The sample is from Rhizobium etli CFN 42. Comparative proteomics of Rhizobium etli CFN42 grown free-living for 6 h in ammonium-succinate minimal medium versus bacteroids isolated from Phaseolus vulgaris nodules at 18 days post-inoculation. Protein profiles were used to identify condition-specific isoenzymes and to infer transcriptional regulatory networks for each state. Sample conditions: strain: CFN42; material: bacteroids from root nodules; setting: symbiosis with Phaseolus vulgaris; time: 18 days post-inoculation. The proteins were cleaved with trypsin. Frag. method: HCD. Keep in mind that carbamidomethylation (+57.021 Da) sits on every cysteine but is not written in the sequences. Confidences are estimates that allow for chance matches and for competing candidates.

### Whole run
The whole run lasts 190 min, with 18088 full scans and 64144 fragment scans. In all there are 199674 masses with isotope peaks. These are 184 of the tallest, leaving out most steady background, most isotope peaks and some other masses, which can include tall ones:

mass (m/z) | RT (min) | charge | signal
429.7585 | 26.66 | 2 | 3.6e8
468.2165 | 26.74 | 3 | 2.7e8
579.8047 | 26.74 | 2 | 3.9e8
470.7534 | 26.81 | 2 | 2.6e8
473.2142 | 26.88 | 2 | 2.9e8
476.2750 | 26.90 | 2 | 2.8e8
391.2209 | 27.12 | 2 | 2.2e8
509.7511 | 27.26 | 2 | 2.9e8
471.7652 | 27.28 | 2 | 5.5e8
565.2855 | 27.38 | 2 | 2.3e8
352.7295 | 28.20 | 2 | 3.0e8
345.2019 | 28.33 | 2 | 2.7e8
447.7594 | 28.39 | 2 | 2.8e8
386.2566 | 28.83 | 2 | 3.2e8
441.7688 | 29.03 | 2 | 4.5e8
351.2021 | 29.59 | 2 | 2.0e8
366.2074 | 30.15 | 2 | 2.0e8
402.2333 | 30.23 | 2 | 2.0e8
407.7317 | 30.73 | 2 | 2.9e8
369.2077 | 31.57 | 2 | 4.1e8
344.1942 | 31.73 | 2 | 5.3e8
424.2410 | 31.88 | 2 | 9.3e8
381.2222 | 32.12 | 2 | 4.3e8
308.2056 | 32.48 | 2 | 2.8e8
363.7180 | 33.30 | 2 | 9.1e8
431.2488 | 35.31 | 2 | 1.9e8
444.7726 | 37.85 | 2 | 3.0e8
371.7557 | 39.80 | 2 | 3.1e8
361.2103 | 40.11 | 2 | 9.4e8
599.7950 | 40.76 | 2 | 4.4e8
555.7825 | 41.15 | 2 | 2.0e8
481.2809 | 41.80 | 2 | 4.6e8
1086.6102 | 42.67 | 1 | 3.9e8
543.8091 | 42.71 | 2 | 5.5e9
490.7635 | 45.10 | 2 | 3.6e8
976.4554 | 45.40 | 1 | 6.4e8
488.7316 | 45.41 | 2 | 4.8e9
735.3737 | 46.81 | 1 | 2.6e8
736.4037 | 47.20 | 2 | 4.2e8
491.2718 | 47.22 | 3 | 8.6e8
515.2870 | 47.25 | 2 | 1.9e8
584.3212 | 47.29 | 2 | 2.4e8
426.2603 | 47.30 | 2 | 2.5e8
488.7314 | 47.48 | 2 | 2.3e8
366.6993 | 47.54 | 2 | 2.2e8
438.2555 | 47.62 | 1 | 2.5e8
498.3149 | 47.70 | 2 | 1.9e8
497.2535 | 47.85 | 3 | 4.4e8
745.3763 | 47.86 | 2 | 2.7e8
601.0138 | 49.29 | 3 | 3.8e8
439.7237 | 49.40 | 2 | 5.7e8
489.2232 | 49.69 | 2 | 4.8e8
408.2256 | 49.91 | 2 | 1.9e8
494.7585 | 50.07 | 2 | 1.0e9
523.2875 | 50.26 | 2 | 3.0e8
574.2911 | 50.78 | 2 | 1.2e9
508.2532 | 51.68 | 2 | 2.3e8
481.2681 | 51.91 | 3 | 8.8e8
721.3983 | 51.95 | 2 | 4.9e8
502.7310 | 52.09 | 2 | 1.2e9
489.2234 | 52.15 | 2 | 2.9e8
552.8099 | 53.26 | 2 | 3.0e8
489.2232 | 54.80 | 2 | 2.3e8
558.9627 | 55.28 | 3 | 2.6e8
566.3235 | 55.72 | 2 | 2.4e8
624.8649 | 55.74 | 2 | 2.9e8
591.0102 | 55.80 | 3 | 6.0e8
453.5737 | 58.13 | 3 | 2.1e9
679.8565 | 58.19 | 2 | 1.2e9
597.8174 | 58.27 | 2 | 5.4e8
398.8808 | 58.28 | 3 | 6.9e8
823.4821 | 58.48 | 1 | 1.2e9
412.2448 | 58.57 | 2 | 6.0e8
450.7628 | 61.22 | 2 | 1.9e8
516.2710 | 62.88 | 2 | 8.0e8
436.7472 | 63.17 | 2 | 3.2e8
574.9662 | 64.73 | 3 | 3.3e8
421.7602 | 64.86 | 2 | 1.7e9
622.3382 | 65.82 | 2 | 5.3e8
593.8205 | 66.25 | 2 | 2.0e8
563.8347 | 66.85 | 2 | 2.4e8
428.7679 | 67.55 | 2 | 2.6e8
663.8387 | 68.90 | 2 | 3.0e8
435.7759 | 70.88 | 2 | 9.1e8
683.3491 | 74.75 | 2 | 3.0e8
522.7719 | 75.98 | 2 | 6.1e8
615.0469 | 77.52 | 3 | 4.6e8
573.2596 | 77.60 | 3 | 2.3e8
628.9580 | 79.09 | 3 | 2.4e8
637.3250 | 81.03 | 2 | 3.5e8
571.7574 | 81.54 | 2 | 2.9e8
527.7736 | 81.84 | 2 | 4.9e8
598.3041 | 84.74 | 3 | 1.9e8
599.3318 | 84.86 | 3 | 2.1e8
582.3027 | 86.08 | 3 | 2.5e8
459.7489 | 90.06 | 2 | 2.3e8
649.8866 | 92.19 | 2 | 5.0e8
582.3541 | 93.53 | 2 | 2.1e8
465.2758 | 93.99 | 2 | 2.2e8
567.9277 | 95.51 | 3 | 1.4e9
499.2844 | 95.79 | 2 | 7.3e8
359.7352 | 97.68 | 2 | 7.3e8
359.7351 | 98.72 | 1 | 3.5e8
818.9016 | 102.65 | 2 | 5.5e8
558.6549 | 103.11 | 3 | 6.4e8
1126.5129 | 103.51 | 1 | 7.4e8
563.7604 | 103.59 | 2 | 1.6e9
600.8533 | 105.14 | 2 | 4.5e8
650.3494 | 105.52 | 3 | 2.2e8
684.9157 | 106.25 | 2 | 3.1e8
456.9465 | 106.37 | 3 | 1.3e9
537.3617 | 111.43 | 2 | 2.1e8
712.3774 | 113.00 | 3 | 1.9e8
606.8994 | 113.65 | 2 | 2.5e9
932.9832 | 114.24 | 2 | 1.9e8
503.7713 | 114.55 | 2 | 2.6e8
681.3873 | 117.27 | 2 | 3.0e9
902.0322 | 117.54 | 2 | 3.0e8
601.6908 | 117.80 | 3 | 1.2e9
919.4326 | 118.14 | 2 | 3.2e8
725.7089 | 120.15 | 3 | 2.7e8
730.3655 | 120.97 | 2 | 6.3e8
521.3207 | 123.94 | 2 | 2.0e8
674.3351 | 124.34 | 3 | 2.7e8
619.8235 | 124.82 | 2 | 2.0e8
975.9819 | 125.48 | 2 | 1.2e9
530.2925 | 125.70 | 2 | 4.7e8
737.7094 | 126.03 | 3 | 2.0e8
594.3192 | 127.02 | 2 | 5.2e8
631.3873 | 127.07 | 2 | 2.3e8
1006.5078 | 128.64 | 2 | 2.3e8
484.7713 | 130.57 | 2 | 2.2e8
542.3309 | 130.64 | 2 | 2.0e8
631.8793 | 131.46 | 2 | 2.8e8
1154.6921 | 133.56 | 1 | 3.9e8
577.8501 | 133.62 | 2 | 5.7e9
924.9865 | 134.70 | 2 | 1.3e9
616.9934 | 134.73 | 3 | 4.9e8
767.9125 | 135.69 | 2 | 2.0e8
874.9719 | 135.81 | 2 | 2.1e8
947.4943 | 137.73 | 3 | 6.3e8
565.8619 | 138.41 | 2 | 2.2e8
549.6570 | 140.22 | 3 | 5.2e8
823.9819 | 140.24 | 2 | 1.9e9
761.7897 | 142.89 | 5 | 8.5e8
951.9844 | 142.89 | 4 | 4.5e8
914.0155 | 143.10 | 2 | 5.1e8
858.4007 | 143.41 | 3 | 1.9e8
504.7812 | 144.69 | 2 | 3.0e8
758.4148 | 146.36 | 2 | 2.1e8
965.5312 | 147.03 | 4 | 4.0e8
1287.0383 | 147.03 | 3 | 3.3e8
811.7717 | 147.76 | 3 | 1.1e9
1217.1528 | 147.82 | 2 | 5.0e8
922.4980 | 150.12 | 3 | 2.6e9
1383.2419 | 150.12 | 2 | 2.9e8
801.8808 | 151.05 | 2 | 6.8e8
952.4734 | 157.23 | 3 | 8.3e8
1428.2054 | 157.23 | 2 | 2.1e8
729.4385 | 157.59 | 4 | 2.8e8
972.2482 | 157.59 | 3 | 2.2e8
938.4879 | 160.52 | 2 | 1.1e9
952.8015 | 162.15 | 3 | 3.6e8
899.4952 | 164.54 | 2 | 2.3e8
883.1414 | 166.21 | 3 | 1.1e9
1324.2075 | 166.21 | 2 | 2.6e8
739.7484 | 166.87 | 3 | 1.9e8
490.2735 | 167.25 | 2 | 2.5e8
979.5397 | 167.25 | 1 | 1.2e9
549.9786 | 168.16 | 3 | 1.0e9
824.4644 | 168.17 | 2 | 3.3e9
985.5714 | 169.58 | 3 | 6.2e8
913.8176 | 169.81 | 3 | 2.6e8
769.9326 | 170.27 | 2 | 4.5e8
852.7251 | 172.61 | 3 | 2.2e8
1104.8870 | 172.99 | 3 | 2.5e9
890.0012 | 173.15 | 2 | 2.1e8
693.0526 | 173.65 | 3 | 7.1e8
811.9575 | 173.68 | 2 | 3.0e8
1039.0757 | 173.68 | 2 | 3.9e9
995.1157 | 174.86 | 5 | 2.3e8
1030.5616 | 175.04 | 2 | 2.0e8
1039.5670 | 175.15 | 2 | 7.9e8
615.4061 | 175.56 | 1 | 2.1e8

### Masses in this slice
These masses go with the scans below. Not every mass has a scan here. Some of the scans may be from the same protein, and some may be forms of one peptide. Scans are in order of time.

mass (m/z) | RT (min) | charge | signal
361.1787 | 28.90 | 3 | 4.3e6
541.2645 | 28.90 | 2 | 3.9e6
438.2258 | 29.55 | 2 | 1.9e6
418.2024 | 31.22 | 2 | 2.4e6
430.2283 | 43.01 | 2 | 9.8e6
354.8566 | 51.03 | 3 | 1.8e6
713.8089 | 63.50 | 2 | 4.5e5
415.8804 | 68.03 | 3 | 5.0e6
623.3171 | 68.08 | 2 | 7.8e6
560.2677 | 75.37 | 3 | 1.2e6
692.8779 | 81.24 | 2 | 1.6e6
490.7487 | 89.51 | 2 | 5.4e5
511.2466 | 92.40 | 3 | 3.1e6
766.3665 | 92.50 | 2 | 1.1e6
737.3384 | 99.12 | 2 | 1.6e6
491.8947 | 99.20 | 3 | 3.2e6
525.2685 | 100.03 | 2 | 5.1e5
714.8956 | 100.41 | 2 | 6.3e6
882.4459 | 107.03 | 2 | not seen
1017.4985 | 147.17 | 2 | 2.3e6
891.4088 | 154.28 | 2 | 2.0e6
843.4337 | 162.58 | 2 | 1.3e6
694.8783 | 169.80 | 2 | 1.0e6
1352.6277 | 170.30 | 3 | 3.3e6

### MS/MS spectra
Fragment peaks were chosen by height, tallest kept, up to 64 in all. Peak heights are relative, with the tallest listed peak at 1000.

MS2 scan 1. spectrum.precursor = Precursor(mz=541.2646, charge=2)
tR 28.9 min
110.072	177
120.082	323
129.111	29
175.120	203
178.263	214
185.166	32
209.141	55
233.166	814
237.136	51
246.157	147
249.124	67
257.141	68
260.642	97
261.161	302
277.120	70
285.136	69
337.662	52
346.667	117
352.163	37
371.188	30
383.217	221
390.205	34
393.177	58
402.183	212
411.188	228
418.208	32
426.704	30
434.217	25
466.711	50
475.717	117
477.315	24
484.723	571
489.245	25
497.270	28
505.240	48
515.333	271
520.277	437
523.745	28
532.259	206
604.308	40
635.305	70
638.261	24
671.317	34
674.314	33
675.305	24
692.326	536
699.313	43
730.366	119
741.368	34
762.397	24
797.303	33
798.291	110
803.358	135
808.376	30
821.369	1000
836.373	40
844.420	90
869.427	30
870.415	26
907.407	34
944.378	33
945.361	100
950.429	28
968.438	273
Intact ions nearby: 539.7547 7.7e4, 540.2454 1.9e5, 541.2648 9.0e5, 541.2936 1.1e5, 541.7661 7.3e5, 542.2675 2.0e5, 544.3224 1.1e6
Annotated peaks: 175.12 = y1 | 246.16 = y2 | 383.22 = y3 | 520.28 = y4 | 260.64 = y4++ | 635.31 = y5 | 692.33 = y6 | 346.67 = y6++ | 821.37 = y7 | 411.19 = y7++ | 968.44 = y8 | 484.72 = y8++ | 261.16 = b2 | 390.21 = b3 | 699.31 = b6 | 836.37 = b7 | 907.41 = b8 | 674.31 = y6-H2O | 675.31 = y6-NH3 | 337.66 = y6-H2O++ | 803.36 = y7-H2O | 402.18 = y7-H2O++ | 950.43 = y8-H2O | 475.72 = y8-H2O++ | 233.17 = a2 | 671.32 = a6 | 808.38 = a7 | 532.26 = precursor-H2O++ | 249.12 = internal FE-CO | 277.12 = internal FE | 110.07 = Imm-H | 120.08 = Imm-F
Suggested sequence: LFEGDHHAR [secure]
Protein: Ribosomal RNA large subunit methyltransferase J (rlmJ, Q2KA50)

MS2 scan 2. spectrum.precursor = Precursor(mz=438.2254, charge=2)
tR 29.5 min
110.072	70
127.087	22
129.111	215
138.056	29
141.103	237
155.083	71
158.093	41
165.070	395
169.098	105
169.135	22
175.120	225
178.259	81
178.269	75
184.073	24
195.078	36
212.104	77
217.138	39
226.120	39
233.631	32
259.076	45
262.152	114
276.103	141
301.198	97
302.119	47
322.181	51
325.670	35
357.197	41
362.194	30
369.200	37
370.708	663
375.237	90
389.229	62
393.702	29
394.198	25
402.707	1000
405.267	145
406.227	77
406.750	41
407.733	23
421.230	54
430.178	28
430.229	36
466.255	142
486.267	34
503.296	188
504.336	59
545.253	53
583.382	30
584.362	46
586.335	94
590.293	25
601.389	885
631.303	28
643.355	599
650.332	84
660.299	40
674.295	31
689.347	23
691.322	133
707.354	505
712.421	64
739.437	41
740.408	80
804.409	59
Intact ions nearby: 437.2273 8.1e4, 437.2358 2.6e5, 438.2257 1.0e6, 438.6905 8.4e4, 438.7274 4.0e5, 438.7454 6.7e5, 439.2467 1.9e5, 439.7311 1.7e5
Annotated peaks: 175.12 = y1 | 262.15 = y2 | 375.24 = y3 | 503.30 = y4 | 650.33 = y5 | 325.67 = y5++ | 707.35 = y6 | 804.41 = y7 | 402.71 = y7++ | 169.10 = b2 | 226.12 = b3 | 158.09 = y1-NH3 | 486.27 = y4-NH3 | 586.34 = y5-CH4SO | 643.36 = y6-CH4SO | 689.35 = y6-H2O | 740.41 = y7-CH4SO | 370.71 = y7-CH4SO++ | 393.70 = y7-H2O++ | 394.20 = y7-NH3++ | 141.10 = a2 | 406.23 = precursor-CH4SO++ | 302.12 = internal PGM(ox) | 430.18 = internal PGM(ox)Q
Suggested sequence: APGM(ox)QISR [secure]
Protein: Acyl-CoA thiolase protein (fadA, Q2KCR0)

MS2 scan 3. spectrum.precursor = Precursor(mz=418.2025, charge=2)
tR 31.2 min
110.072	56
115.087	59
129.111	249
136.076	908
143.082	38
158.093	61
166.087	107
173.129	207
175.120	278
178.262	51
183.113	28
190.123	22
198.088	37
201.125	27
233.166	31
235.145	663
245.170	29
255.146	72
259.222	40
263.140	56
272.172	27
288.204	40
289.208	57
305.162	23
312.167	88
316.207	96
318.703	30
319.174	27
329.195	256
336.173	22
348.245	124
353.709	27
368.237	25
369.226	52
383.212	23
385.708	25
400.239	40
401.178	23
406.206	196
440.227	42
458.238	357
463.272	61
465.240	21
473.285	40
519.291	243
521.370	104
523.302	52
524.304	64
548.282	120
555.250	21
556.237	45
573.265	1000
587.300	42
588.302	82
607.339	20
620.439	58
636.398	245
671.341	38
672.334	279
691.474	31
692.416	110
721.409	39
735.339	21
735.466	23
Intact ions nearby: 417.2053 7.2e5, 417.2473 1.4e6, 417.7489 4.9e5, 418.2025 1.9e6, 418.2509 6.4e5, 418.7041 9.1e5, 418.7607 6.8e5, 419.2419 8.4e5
Annotated peaks: 175.12 = y1 | 272.17 = y2 | 329.20 = y3 | 458.24 = y4 | 573.27 = y5 | 672.33 = y6 | 263.14 = b2 | 158.09 = y1-NH3 | 255.15 = y2-NH3 | 312.17 = y3-NH3 | 440.23 = y4-H2O | 555.25 = y5-H2O | 556.24 = y5-NH3 | 235.15 = a2 | 136.08 = Imm-Y
Suggested sequence: YVDEGPR [secure]
Protein: Hypothetical conserved protein (RHE_PE00018, Q2K013)

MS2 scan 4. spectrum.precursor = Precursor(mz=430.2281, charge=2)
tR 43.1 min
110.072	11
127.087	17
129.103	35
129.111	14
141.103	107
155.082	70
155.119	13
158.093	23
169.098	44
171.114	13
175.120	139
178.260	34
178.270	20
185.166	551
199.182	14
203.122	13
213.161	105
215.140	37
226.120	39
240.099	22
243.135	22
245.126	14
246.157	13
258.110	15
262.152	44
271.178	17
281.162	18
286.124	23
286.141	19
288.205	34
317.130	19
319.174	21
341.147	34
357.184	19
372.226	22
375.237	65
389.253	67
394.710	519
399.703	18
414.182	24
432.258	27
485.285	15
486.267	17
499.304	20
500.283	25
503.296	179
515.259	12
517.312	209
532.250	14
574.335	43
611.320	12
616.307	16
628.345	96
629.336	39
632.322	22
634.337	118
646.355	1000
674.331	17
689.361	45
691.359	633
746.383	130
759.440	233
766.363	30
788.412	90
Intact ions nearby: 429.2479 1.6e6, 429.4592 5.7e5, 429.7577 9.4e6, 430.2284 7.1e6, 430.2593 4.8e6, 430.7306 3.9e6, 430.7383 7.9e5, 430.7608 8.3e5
Compared with scan 2, the neutral mass is about 15.99 Da lighter. The peaks in common include scan 2's b2, b3, y1, y2, y3 and y4. Moved by the same mass, divided by the ion's charge: that scan's y5 to 634.34, y6 to 691.36, y7 to 788.41, y7++ to 394.71.
Annotated peaks: 175.12 = y1 | 262.15 = y2 | 375.24 = y3 | 503.30 = y4 | 634.34 = y5 | 691.36 = y6 | 788.41 = y7 | 394.71 = y7++ | 169.10 = b2 | 226.12 = b3 | 158.09 = y1-NH3 | 245.13 = y2-NH3 | 485.29 = y4-H2O | 486.27 = y4-NH3 | 674.33 = y6-NH3 | 141.10 = a2 | 286.12 = internal PGM | 317.13 = internal GMQ | 414.18 = internal PGMQ
Suggested sequence: APGMQISR [secure]
Protein: Acyl-CoA thiolase protein (fadA, Q2KCR0)

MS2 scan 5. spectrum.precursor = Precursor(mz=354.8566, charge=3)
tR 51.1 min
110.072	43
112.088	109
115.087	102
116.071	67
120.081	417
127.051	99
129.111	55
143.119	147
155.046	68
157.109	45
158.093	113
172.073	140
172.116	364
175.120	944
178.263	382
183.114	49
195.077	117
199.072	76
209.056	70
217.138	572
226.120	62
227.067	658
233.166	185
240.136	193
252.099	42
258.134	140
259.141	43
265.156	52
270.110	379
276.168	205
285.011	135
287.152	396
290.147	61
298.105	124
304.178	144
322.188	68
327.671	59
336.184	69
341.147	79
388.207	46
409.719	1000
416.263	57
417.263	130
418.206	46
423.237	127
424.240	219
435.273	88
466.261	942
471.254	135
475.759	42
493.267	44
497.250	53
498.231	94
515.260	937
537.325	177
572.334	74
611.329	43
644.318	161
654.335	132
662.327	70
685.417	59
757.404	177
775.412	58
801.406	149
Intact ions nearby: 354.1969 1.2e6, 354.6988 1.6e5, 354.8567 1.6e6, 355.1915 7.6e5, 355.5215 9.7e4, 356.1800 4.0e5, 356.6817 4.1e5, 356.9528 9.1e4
Annotated peaks: 175.12 = y1 | 290.15 = y2 | 418.21 = y3 | 515.26 = y4 | 258.13 = y4++ | 336.18 = y5++ | 409.72 = y6++ | 466.26 = y7++ | 157.11 = y1-H2O | 158.09 = y1-NH3 | 497.25 = y4-H2O | 498.23 = y4-NH3 | 654.34 = y5-NH3 | 327.67 = y5-NH3++ | 801.41 = y6-NH3 | 217.14 = a2 | 226.12 = internal PQ | 304.18 = internal FR | 341.15 = internal PQD | 417.26 = internal LFR | 112.09 = Imm-R-NH3 | 120.08 = Imm-F
Suggested sequence: MLFRPQDR [secure]
Protein: Ribosomal RNA large subunit methyltransferase J (rlmJ, Q2KA50)

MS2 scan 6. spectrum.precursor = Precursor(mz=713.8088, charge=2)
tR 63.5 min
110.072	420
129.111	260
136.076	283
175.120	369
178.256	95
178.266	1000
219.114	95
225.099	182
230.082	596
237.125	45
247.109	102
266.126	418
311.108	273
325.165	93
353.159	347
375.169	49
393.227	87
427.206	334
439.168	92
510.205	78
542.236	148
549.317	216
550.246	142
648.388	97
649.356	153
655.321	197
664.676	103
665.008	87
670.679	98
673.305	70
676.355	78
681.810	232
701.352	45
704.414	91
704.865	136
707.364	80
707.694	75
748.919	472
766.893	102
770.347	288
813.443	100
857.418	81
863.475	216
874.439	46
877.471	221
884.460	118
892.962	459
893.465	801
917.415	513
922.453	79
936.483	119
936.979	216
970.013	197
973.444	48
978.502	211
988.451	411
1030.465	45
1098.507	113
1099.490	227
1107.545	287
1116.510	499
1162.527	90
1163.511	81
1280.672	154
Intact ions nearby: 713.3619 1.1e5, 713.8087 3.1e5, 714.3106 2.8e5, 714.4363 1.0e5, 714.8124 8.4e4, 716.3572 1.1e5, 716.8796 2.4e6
Annotated peaks: 175.12 = y1 | 427.21 = y3 | 542.24 = y4 | 655.32 = y5 | 770.35 = y6 | 917.42 = y7 | 988.45 = y8 | 1116.51 = y9 | 311.11 = b2 | 439.17 = b3 | 510.21 = b4 | 1098.51 = y9-H2O | 1099.49 = y9-NH3 | 550.25 = y9-NH3++ | 247.11 = b2-CH4SO | 375.17 = b3-CH4SO | 681.81 = precursor-CH4SO++ | 110.07 = Imm-H | 136.08 = Imm-Y
Suggested sequence: YM(ox)QAFDIDHDR [secure]
Protein: Acyl-CoA thiolase protein (fadA, Q2KCR0)

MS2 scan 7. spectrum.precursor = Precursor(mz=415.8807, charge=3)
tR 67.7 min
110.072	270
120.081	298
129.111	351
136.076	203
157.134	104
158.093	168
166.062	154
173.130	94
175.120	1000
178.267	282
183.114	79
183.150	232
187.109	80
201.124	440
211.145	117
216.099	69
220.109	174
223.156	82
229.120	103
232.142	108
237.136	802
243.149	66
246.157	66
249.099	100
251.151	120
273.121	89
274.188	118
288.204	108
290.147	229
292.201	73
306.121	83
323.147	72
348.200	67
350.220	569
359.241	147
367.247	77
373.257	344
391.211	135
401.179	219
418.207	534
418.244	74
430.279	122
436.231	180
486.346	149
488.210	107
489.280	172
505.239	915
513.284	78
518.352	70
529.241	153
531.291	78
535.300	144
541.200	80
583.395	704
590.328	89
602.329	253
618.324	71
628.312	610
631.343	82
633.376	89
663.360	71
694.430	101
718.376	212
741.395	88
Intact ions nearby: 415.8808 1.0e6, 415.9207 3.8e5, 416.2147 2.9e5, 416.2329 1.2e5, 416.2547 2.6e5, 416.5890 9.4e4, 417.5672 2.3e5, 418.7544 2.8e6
Annotated peaks: 175.12 = y1 | 290.15 = y2 | 418.21 = y3 | 505.24 = y4 | 618.32 = y5 | 237.14 = b2 | 350.22 = b3 | 513.28 = b4 | 628.31 = b5 | 741.40 = b6 | 158.09 = y1-NH3 | 273.12 = y2-NH3 | 401.18 = y3-NH3 | 488.21 = y4-NH3 | 173.13 = internal LS-CO | 183.11 = internal LS-H2O | 201.12 = internal LS | 216.10 = internal SQ | 223.16 = internal HI-CO | 229.12 = internal DL | 251.15 = internal HI | 529.24 = internal HIYD | 110.07 = Imm-H | 136.08 = Imm-Y
Suggested sequence: VHIYDLSQDR [secure]
Protein: 3-hydroxybutyryl-CoA dehydrogenase protein (hbdA, Q2K3P4)
Probably mixed in: QHGIVQPIVVR, 3+, precursor 415.92. Ions: 274.19 = y2 | 323.15 = b3 | 373.26 = y3 | 436.23 = b4 | 486.35 = y4 | 535.30 = b5 | 583.40 = y5 | 663.36 = b6

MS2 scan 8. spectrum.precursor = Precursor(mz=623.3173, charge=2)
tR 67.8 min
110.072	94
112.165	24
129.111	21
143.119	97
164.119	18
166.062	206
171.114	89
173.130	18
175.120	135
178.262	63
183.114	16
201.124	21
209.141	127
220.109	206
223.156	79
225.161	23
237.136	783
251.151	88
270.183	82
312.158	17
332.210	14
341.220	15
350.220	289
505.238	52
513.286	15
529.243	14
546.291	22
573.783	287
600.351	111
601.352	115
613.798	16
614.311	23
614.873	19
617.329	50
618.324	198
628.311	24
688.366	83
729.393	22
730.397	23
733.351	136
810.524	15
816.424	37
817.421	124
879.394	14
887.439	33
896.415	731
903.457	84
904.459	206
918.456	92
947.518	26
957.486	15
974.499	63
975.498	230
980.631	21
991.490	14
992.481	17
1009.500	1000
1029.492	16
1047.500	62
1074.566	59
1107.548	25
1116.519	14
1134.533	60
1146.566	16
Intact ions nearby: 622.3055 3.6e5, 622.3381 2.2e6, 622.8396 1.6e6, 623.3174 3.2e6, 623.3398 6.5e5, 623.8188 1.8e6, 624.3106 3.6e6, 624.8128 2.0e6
The same neutral mass as scan 7, at another charge and at about the same time. Shared peaks include scan 7's b2, b3, b4, b5, y1, y4 and y5.
Annotated peaks: 175.12 = y1 | 505.24 = y4 | 618.32 = y5 | 733.35 = y6 | 896.42 = y7 | 1009.50 = y8 | 1146.57 = y9 | 573.78 = y9++ | 237.14 = b2 | 350.22 = b3 | 513.29 = b4 | 628.31 = b5 | 879.39 = y7-NH3 | 991.49 = y8-H2O | 992.48 = y8-NH3 | 332.21 = b3-H2O | 209.14 = a2 | 614.31 = precursor-H2O++ | 173.13 = internal LS-CO | 183.11 = internal LS-H2O | 201.12 = internal LS | 223.16 = internal HI-CO | 251.15 = internal HI | 529.24 = internal HIYD | 110.07 = Imm-H
Suggested sequence: VHIYDLSQDR [secure]
Protein: 3-hydroxybutyryl-CoA dehydrogenase protein (hbdA, Q2K3P4)
Probably mixed in: GIVASSEPQSLR, 2+, precursor 622.34. Ions: 171.11 = b2 | 270.18 = b3 | 341.22 = b4 | 600.35 = y5 | 729.39 = y6 | 816.42 = y7 | 903.46 = y8 | 974.50 = y9

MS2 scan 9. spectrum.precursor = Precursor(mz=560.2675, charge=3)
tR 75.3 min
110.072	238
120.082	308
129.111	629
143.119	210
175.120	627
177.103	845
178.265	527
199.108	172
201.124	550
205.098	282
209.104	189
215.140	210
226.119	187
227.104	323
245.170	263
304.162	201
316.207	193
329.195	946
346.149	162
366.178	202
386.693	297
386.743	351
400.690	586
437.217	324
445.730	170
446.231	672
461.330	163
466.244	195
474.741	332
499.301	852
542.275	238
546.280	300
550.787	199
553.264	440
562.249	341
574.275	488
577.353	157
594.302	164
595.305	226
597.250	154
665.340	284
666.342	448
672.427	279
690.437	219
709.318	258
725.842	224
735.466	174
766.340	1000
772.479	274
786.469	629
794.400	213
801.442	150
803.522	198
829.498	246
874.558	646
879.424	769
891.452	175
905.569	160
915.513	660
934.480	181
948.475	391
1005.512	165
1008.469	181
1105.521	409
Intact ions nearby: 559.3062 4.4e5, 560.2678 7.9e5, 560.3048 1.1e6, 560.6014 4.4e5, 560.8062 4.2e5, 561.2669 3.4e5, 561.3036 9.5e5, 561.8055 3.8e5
Annotated peaks: 175.12 = y1 | 304.16 = y2 | 562.25 = y4 | 709.32 = y5 | 766.34 = y6 | 879.42 = y7 | 1008.47 = y8 | 1105.52 = y9 | 553.26 = y9++ | 725.84 = y12++ | 366.18 = b3 | 437.22 = b4 | 574.28 = b5 | 400.69 = b7++ | 201.12 = a2 | 546.28 = a5 | 110.07 = Imm-H | 120.08 = Imm-F
Suggested sequence: DLHAHPELGFEEER [secure]
Protein: Probable hippurate hydrolase protein (RHE_CH03429, Q2K4Q0)

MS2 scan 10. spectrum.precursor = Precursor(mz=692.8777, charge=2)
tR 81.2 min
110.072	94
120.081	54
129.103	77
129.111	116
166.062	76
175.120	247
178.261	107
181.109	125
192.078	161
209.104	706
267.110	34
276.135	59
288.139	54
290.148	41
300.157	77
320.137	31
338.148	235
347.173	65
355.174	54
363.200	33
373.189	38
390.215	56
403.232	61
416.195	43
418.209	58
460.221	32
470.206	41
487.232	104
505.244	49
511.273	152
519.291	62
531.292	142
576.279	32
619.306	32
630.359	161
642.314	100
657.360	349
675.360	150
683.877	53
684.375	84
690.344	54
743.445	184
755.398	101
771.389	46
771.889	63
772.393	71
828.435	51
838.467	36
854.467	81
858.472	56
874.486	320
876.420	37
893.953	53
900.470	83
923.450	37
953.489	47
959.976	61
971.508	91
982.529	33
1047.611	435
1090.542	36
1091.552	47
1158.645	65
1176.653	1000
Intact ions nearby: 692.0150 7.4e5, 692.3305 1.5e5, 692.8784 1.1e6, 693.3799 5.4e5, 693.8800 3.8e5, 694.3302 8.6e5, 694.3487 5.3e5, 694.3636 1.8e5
Annotated peaks: none
Suggested sequence: none found

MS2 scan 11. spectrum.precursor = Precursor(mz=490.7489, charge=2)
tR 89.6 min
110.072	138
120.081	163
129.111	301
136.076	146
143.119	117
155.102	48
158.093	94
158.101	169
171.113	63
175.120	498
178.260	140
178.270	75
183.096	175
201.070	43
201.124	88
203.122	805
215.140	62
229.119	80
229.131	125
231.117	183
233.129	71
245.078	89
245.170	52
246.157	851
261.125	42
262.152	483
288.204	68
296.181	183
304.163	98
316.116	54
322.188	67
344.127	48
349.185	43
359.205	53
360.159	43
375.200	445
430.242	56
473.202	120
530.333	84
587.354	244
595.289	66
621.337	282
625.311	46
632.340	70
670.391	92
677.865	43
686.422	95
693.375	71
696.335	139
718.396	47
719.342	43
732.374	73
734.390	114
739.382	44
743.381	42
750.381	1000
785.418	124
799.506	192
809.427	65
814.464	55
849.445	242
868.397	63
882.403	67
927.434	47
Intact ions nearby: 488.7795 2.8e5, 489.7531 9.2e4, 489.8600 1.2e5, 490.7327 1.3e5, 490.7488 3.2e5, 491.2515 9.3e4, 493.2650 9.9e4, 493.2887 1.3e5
Annotated peaks: 175.12 = y1 | 322.19 = y2 | 621.34 = y5 | 750.38 = y6 | 849.45 = y7 | 231.12 = b2 | 360.16 = b3 | 158.09 = y1-NH3 | 732.37 = y6-H2O | 203.12 = a2 | 316.12 = internal EEG | 120.08 = Imm-F
Suggested sequence: MVEEGLFR [secure]
Protein: Probable hippurate hydrolase protein (RHE_CH03429, Q2K4Q0)

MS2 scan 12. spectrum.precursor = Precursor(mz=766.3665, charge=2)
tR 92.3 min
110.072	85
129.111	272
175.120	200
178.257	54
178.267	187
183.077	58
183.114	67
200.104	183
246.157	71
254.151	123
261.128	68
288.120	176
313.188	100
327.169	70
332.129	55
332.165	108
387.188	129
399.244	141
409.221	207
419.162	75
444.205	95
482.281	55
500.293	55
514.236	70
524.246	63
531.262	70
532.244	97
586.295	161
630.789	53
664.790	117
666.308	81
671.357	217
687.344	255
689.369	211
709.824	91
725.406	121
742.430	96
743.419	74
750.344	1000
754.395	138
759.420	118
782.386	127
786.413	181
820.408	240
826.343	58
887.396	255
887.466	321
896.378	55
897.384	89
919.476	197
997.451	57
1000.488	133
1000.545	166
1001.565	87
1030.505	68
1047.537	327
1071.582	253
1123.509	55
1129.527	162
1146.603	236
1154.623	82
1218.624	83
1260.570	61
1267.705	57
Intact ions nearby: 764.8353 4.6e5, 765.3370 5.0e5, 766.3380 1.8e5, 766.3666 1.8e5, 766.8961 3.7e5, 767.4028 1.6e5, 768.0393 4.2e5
Annotated peaks: 175.12 = y1 | 246.16 = y2 | 409.22 = y3 | 524.25 = y4 | 750.34 = y6 | 887.40 = y7 | 444.21 = y7++ | 1000.49 = y8 | 1129.53 = y9 | 1260.57 = y10 | 630.79 = y10++ | 666.31 = y11++ | 709.82 = y12++ | 532.24 = b5 | 782.39 = b7 | 1123.51 = b10 | 183.11 = b2-H2O | 254.15 = b3-H2O | 514.24 = b5-H2O | 754.40 = a7 | 332.13 = internal AME | 419.16 = internal SAME | 110.07 = Imm-H
Suggested sequence: LSAMELHPEDYAR [secure]
Protein: Ribosomal RNA large subunit methyltransferase J (rlmJ, Q2KA50)

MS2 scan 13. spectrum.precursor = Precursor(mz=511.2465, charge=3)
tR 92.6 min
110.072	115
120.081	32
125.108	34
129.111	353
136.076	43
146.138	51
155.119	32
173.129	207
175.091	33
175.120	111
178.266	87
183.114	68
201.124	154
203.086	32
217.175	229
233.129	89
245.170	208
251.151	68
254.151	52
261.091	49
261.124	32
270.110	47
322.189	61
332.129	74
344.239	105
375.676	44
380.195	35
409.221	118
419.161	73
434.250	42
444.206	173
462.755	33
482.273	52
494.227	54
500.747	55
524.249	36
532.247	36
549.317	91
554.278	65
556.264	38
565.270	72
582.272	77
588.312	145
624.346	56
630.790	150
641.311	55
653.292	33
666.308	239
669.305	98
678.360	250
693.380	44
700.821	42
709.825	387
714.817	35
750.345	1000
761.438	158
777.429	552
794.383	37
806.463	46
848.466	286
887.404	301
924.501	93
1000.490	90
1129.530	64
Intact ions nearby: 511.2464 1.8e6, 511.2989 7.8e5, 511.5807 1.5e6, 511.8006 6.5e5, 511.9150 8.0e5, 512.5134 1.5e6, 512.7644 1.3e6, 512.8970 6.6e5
The same neutral mass as scan 12, in a different charge state and at about the same time. The peaks in common include scan 12's y6, y7, y7++, y8, y9, y10++, y11++ and y12++.
Annotated peaks: 175.12 = y1 | 409.22 = y3 | 524.25 = y4 | 653.29 = y5 | 750.35 = y6 | 375.68 = y6++ | 887.40 = y7 | 444.21 = y7++ | 1000.49 = y8 | 500.75 = y8++ | 1129.53 = y9 | 565.27 = y9++ | 630.79 = y10++ | 666.31 = y11++ | 709.83 = y12++ | 201.12 = b2 | 532.25 = b5 | 556.26 = y9-H2O++ | 700.82 = y12-H2O++ | 183.11 = b2-H2O | 254.15 = b3-H2O | 173.13 = a2 | 175.09 = internal AM-CO | 203.09 = internal AM | 251.15 = internal LH | 261.09 = internal ME | 332.13 = internal AME | 380.20 = internal ELH | 419.16 = internal SAME | 110.07 = Imm-H | 136.08 = Imm-Y
Suggested sequence: LSAMELHPEDYAR [secure]
Protein: Ribosomal RNA large subunit methyltransferase J (rlmJ, Q2KA50)

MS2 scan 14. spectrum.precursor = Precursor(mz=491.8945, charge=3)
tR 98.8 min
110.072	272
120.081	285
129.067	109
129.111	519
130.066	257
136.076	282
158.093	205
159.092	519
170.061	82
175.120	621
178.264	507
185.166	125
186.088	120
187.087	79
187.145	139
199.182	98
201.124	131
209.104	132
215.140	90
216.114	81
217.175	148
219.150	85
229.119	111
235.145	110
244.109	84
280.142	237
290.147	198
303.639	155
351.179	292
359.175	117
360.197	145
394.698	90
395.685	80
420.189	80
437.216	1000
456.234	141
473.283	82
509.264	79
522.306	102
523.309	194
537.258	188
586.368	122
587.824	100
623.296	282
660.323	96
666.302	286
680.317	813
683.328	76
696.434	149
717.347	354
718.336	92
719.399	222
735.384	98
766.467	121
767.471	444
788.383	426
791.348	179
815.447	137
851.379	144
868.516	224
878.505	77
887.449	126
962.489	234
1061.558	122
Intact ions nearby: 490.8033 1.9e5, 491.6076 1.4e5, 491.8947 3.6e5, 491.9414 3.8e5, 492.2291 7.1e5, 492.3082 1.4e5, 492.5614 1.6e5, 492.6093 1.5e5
Annotated peaks: 175.12 = y1 | 290.15 = y2 | 437.22 = y3 | 623.30 = y4 | 680.32 = y5 | 280.14 = b3 | 351.18 = b4 | 537.26 = b5 | 666.30 = b6 | 851.38 = b8 | 158.09 = y1-NH3 | 420.19 = y3-NH3 | 303.64 = y4-NH3++ | 791.35 = y6-NH3 | 395.69 = y6-H2O++ | 509.26 = a5 | 186.09 = internal QG | 209.10 = internal AH | 216.11 = internal GW-CO | 244.11 = internal GW | 110.07 = Imm-H | 120.08 = Imm-F | 159.09 = Imm-W
Suggested sequence: AAHAWEQGWFDR [secure]
Protein: Acyl-CoA thiolase protein (fadA, Q2KCR0)

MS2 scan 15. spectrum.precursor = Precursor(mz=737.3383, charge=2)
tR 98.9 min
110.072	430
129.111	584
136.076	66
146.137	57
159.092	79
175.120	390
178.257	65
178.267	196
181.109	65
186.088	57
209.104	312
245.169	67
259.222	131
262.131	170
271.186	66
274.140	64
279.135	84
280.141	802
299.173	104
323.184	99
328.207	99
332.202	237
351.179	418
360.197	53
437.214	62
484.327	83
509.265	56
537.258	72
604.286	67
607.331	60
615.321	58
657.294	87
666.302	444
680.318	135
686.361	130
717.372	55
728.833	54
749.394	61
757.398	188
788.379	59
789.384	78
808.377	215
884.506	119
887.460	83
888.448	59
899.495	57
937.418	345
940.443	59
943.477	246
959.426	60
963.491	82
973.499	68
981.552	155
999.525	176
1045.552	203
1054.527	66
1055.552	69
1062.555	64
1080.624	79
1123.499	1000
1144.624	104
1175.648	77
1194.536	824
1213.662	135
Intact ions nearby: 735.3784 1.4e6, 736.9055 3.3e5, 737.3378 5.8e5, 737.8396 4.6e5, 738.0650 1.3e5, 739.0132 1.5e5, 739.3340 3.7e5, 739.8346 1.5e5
Same neutral mass as scan 14, at another charge and at about the same time. Recurring here: scan 14's b3, b4, b5, b6, y1, y3 and y5.
Annotated peaks: 175.12 = y1 | 437.21 = y3 | 680.32 = y5 | 808.38 = y6 | 937.42 = y7 | 1123.50 = y8 | 1194.54 = y9 | 280.14 = b3 | 351.18 = b4 | 537.26 = b5 | 666.30 = b6 | 657.29 = y10-H2O++ | 262.13 = b3-H2O | 323.18 = a4 | 509.27 = a5 | 728.83 = precursor-NH3++ | 181.11 = internal AH-CO | 186.09 = internal QG | 209.10 = internal AH | 110.07 = Imm-H | 159.09 = Imm-W
Suggested sequence: AAHAWEQGWFDR [secure]
Protein: Acyl-CoA thiolase protein (fadA, Q2KCR0)

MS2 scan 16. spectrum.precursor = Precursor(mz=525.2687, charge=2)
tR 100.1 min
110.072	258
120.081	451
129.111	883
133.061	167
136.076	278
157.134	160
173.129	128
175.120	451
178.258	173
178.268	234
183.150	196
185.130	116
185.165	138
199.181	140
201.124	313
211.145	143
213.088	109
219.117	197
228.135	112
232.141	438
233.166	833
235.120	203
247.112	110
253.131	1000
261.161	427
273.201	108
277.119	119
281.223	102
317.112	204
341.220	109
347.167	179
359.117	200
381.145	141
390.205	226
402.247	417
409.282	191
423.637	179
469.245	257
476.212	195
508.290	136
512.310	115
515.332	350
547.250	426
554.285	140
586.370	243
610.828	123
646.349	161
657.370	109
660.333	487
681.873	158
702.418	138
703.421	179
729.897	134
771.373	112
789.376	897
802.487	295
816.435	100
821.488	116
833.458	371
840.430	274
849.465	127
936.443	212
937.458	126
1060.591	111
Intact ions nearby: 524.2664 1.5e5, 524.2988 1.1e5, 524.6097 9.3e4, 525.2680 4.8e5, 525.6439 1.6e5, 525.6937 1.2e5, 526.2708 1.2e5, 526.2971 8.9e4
Annotated peaks: 175.12 = y1 | 232.14 = y2 | 347.17 = y3 | 476.21 = y4 | 547.25 = y5 | 660.33 = y6 | 789.38 = y7 | 936.44 = y8 | 261.16 = b2 | 390.21 = b3 | 771.37 = y7-H2O | 233.17 = a2 | 120.08 = Imm-F
Suggested sequence: LFELAEN(deam)GR [secure]
Protein: Replicative DNA helicase (dnaB, Q2KA97)

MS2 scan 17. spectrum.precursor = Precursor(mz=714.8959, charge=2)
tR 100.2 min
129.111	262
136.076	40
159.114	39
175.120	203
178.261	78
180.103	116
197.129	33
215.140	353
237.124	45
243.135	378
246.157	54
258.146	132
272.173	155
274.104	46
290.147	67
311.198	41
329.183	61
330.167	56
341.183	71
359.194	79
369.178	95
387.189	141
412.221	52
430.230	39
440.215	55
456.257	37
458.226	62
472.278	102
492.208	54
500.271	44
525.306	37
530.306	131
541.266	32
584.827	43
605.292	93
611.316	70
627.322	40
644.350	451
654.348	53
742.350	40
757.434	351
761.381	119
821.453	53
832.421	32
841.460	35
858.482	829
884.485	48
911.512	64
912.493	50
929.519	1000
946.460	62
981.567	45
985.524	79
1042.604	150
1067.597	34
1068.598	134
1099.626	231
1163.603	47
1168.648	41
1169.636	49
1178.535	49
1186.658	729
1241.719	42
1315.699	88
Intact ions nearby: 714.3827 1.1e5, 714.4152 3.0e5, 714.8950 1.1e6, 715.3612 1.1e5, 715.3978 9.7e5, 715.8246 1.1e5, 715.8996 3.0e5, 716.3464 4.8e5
Annotated peaks: 175.12 = y1 | 246.16 = y2 | 530.31 = y5 | 644.35 = y6 | 757.43 = y7 | 858.48 = y8 | 929.52 = y9 | 1042.60 = y10 | 1099.63 = y11 | 1186.66 = y12 | 1315.70 = y13 | 243.14 = b2 | 330.17 = b3 | 387.19 = b4 | 500.27 = b5 | 456.26 = y4-NH3 | 627.32 = y6-NH3 | 841.46 = y8-NH3 | 911.51 = y9-H2O | 912.49 = y9-NH3 | 1168.65 = y12-H2O | 1169.64 = y12-NH3 | 584.83 = y12-H2O++ | 369.18 = b4-H2O | 654.35 = b7-H2O | 215.14 = a2 | 359.19 = a4 | 472.28 = a5 | 258.15 = internal SGL | 274.10 = internal ESG | 329.18 = internal TIN
Suggested sequence: IESGLATINGNLAR [secure]
Protein: 3-hydroxybutyryl-CoA dehydrogenase protein (hbdA, Q2K3P4)

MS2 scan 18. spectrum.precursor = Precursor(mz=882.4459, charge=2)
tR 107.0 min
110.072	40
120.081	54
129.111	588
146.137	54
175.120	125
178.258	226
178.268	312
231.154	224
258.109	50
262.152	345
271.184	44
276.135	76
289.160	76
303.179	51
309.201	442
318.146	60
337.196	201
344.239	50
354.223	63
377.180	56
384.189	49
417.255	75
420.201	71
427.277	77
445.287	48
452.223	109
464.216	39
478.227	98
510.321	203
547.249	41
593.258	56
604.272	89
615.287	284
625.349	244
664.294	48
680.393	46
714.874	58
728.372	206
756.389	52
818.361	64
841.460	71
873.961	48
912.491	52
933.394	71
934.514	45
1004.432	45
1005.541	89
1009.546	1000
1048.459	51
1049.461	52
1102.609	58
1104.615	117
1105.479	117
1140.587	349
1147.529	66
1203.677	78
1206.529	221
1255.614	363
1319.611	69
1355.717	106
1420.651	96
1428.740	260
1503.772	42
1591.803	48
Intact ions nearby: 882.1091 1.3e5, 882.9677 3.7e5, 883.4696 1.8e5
Annotated peaks: none
Suggested sequence: no reliable match

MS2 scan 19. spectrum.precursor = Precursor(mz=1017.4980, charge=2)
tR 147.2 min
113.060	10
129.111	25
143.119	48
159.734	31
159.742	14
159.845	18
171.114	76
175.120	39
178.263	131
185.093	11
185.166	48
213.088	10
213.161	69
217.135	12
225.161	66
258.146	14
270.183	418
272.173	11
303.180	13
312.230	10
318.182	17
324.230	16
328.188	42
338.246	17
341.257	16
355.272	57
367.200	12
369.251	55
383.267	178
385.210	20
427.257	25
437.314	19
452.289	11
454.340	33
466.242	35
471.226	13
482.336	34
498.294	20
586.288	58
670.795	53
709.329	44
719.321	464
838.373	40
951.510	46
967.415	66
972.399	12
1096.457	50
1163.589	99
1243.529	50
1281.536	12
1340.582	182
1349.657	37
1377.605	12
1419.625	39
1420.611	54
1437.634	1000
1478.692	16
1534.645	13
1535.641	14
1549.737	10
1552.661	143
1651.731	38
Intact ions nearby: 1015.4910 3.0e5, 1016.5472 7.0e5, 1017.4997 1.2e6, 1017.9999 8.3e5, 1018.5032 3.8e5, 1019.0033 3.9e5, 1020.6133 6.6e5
Annotated peaks: 175.12 = y1 | 303.18 = y2 | 466.24 = y3 | 709.33 = y5 | 838.37 = y6 | 967.42 = y7 | 1096.46 = y8 | 1243.53 = y9 | 1340.58 = y10 | 670.80 = y10++ | 1437.63 = y11 | 719.32 = y11++ | 1552.66 = y12 | 1651.73 = y13 | 171.11 = b2 | 270.18 = b3 | 383.27 = b4 | 482.34 = b5 | 1419.63 = y11-H2O | 1420.61 = y11-NH3 | 1534.65 = y12-H2O | 1535.64 = y12-NH3 | 143.12 = a2 | 355.27 = a4 | 454.34 = a5 | 185.09 = internal DP-CO | 185.17 = internal IV-CO | 213.09 = internal DP | 213.16 = internal IV | 312.23 = internal VLV | 328.19 = internal LVD | 427.26 = internal VLVD | 471.23 = internal PPFE
Suggested sequence: GIVLVDPPFEEENEYQR [secure]
Protein: Ribosomal RNA large subunit methyltransferase J (rlmJ, Q2KA50)

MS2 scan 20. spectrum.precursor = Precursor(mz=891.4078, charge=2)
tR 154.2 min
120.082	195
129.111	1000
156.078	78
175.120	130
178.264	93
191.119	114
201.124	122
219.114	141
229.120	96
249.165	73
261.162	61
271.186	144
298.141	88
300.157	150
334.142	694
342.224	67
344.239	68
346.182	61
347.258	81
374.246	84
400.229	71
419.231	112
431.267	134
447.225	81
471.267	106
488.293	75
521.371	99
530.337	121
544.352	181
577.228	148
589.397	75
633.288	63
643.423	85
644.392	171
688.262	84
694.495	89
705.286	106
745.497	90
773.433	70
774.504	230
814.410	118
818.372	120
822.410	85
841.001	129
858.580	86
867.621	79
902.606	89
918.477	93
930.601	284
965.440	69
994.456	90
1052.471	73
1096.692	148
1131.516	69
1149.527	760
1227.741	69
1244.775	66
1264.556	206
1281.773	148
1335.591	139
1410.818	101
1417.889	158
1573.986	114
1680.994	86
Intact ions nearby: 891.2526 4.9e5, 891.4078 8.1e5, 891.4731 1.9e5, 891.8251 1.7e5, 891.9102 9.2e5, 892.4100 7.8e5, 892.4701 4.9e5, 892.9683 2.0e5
Annotated peaks: 156.08 = y1 | 577.23 = y4 | 705.29 = y5 | 818.37 = y6 | 965.44 = y7 | 1052.47 = y8 | 1149.53 = y9 | 1264.56 = y10 | 1335.59 = y11 | 219.11 = b2 | 334.14 = b3 | 447.23 = b4 | 633.29 = b6 | 688.26 = y5-NH3 | 1131.52 = y9-H2O | 191.12 = a2 | 419.23 = a4 | 300.16 = internal ADL | 120.08 = Imm-F
Suggested sequence: FADLADPSFIQYEEH [secure]
Protein: Replicative DNA helicase (dnaB, Q2KA97)

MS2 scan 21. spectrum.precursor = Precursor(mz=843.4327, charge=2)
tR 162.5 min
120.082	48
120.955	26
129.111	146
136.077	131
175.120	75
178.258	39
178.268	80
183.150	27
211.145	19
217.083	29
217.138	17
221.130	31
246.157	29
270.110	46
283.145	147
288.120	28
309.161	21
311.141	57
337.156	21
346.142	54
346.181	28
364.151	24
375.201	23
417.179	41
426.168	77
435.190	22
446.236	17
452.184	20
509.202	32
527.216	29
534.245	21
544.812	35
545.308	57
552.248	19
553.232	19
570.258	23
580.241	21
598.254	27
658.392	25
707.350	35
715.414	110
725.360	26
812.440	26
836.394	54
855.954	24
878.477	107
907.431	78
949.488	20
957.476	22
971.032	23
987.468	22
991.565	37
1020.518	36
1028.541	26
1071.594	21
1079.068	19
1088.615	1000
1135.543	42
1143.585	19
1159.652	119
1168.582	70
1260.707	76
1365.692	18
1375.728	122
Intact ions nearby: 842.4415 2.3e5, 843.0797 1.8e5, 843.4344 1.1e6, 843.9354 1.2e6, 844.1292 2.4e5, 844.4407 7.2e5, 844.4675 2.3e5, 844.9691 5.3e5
Annotated peaks: 175.12 = y1 | 375.20 = y3 | 545.31 = y5 | 658.39 = y6 | 715.41 = y7 | 878.48 = y8 | 991.57 = y9 | 1088.62 = y10 | 544.81 = y10++ | 1159.65 = y11 | 1260.71 = y12 | 1375.73 = y13 | 311.14 = b2 | 426.17 = b3 | 527.22 = b4 | 598.25 = b5 | 1071.59 = y10-NH3 | 509.20 = b4-H2O | 580.24 = b5-H2O | 283.15 = a2 | 570.26 = a5 | 183.15 = internal PL-CO | 211.15 = internal PL | 217.08 = internal DT | 270.11 = internal DTA-H2O | 288.12 = internal DTA | 346.14 = internal FDT-H2O | 364.15 = internal FDT | 435.19 = internal FDTA | 120.08 = Imm-F | 136.08 = Imm-Y
Suggested sequence: YFDTAPLYGLGLAER [secure]
Protein: Probable D-threo-aldose 1-dehydrogenase protein (RHE_PF00418, Q2JYM8)

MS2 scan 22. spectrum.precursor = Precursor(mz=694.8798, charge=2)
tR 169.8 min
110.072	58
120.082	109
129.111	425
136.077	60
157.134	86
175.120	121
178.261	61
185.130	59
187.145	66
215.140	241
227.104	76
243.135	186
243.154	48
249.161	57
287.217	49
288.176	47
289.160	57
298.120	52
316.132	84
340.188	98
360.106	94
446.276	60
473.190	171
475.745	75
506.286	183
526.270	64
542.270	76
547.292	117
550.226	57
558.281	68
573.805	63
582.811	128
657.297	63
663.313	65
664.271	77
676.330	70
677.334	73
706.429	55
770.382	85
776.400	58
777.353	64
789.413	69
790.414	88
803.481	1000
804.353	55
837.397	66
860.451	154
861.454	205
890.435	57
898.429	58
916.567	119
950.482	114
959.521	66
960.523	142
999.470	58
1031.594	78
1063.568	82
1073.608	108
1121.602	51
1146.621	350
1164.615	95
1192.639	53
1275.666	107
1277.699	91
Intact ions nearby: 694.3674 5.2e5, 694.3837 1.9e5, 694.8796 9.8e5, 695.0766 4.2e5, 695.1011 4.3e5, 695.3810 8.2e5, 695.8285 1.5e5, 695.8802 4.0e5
Annotated peaks: 175.12 = y1 | 446.28 = y4 | 706.43 = y6 | 803.48 = y7 | 916.57 = y8 | 1031.59 = y9 | 1146.62 = y10 | 1275.67 = y11 | 243.14 = b2 | 473.19 = b4 | 215.14 = a2 | 360.11 = internal EDD | 120.08 = Imm-F
Suggested sequence: IEDDLPFLSALR [secure]
Protein: Probable hippurate hydrolase protein (RHE_CH03429, Q2K4Q0)
Probably mixed in: EWLVALIESDGR, 2+, precursor 694.37. Ions: 316.13 = b2 | 676.33 = y6 | 789.41 = y7 | 860.45 = y8 | 959.52 = y9

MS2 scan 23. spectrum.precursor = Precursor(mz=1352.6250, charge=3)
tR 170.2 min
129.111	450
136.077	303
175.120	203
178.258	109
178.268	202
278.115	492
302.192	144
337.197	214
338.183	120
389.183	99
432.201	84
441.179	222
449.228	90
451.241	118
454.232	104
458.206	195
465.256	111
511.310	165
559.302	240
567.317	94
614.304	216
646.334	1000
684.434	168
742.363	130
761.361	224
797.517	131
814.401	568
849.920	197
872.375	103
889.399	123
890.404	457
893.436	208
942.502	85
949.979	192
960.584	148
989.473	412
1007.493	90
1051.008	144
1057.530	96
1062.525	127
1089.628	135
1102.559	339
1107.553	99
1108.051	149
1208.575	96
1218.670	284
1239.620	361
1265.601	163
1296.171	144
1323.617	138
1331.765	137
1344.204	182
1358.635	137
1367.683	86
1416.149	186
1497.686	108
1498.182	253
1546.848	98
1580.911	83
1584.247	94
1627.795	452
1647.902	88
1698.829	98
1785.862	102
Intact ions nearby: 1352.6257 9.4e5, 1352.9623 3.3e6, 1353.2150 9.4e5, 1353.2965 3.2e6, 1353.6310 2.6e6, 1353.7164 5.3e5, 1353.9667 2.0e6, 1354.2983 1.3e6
Annotated peaks: none
Suggested sequence: unassigned

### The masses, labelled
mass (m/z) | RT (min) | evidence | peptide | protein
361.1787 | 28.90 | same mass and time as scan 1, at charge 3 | LFEGDHHAR | rlmJ
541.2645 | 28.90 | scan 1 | LFEGDHHAR | rlmJ
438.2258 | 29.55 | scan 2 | APGM(ox)QISR | fadA
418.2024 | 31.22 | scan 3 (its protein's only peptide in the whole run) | YVDEGPR | Hypothetical conserved protein (Q2K013) (rests on one peptide)
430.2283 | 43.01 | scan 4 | APGMQISR | fadA
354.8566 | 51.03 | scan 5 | MLFRPQDR | rlmJ
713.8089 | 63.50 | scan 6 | YM(ox)QAFDIDHDR | fadA
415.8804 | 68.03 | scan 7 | VHIYDLSQDR | hbdA
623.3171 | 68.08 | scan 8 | VHIYDLSQDR | hbdA
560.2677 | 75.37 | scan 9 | DLHAHPELGFEEER | Probable hippurate hydrolase protein (Q2K4Q0)
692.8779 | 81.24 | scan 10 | no label | -
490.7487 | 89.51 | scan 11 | MVEEGLFR | Probable hippurate hydrolase protein (Q2K4Q0)
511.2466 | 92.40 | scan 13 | LSAMELHPEDYAR | rlmJ
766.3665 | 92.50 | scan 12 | LSAMELHPEDYAR | rlmJ
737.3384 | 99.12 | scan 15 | AAHAWEQGWFDR | fadA
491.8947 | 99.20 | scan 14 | AAHAWEQGWFDR | fadA
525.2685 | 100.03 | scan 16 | LFELAEN(deam)GR | dnaB
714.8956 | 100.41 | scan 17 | IESGLATINGNLAR | hbdA
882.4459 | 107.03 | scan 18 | no label | -
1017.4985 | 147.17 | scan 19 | GIVLVDPPFEEENEYQR | rlmJ
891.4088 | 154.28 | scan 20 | FADLADPSFIQYEEH | dnaB
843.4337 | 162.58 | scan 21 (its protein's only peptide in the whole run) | YFDTAPLYGLGLAER | Probable D-threo-aldose 1-dehydrogenase protein (Q2JYM8) (rests on one peptide)
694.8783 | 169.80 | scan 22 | IEDDLPFLSALR | Probable hippurate hydrolase protein (Q2K4Q0)
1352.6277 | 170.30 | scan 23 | no label | -

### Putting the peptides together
- Scans 1, 5, 12, 13 and 19: 4 peptides of Ribosomal RNA large subunit methyltransferase J (rlmJ, Q2KA50). These scans cover residues 108-128, 132-140 and 161-177 of its 289 residues.
- Scans 2, 4, 6, 14 and 15: 3 peptides of Acyl-CoA thiolase protein (fadA, Q2KCR0). These scans cover residues 82-89, 177-188 and 336-346 of its 402 residues.
- Scans 7, 8 and 17: 2 peptides of 3-hydroxybutyryl-CoA dehydrogenase protein (hbdA, Q2K3P4). These scans cover residues 31-54 of its 293 residues.
- Scans 9, 11 and 22: 3 peptides of Probable hippurate hydrolase protein (RHE_CH03429, Q2K4Q0). These scans cover residues 7-18, 20-33 and 144-151 of its 389 residues.
- Scans 16 and 20: 2 peptides of Replicative DNA helicase (dnaB, Q2KA97). These scans cover residues 160-168 and 484-498 of its 498 residues.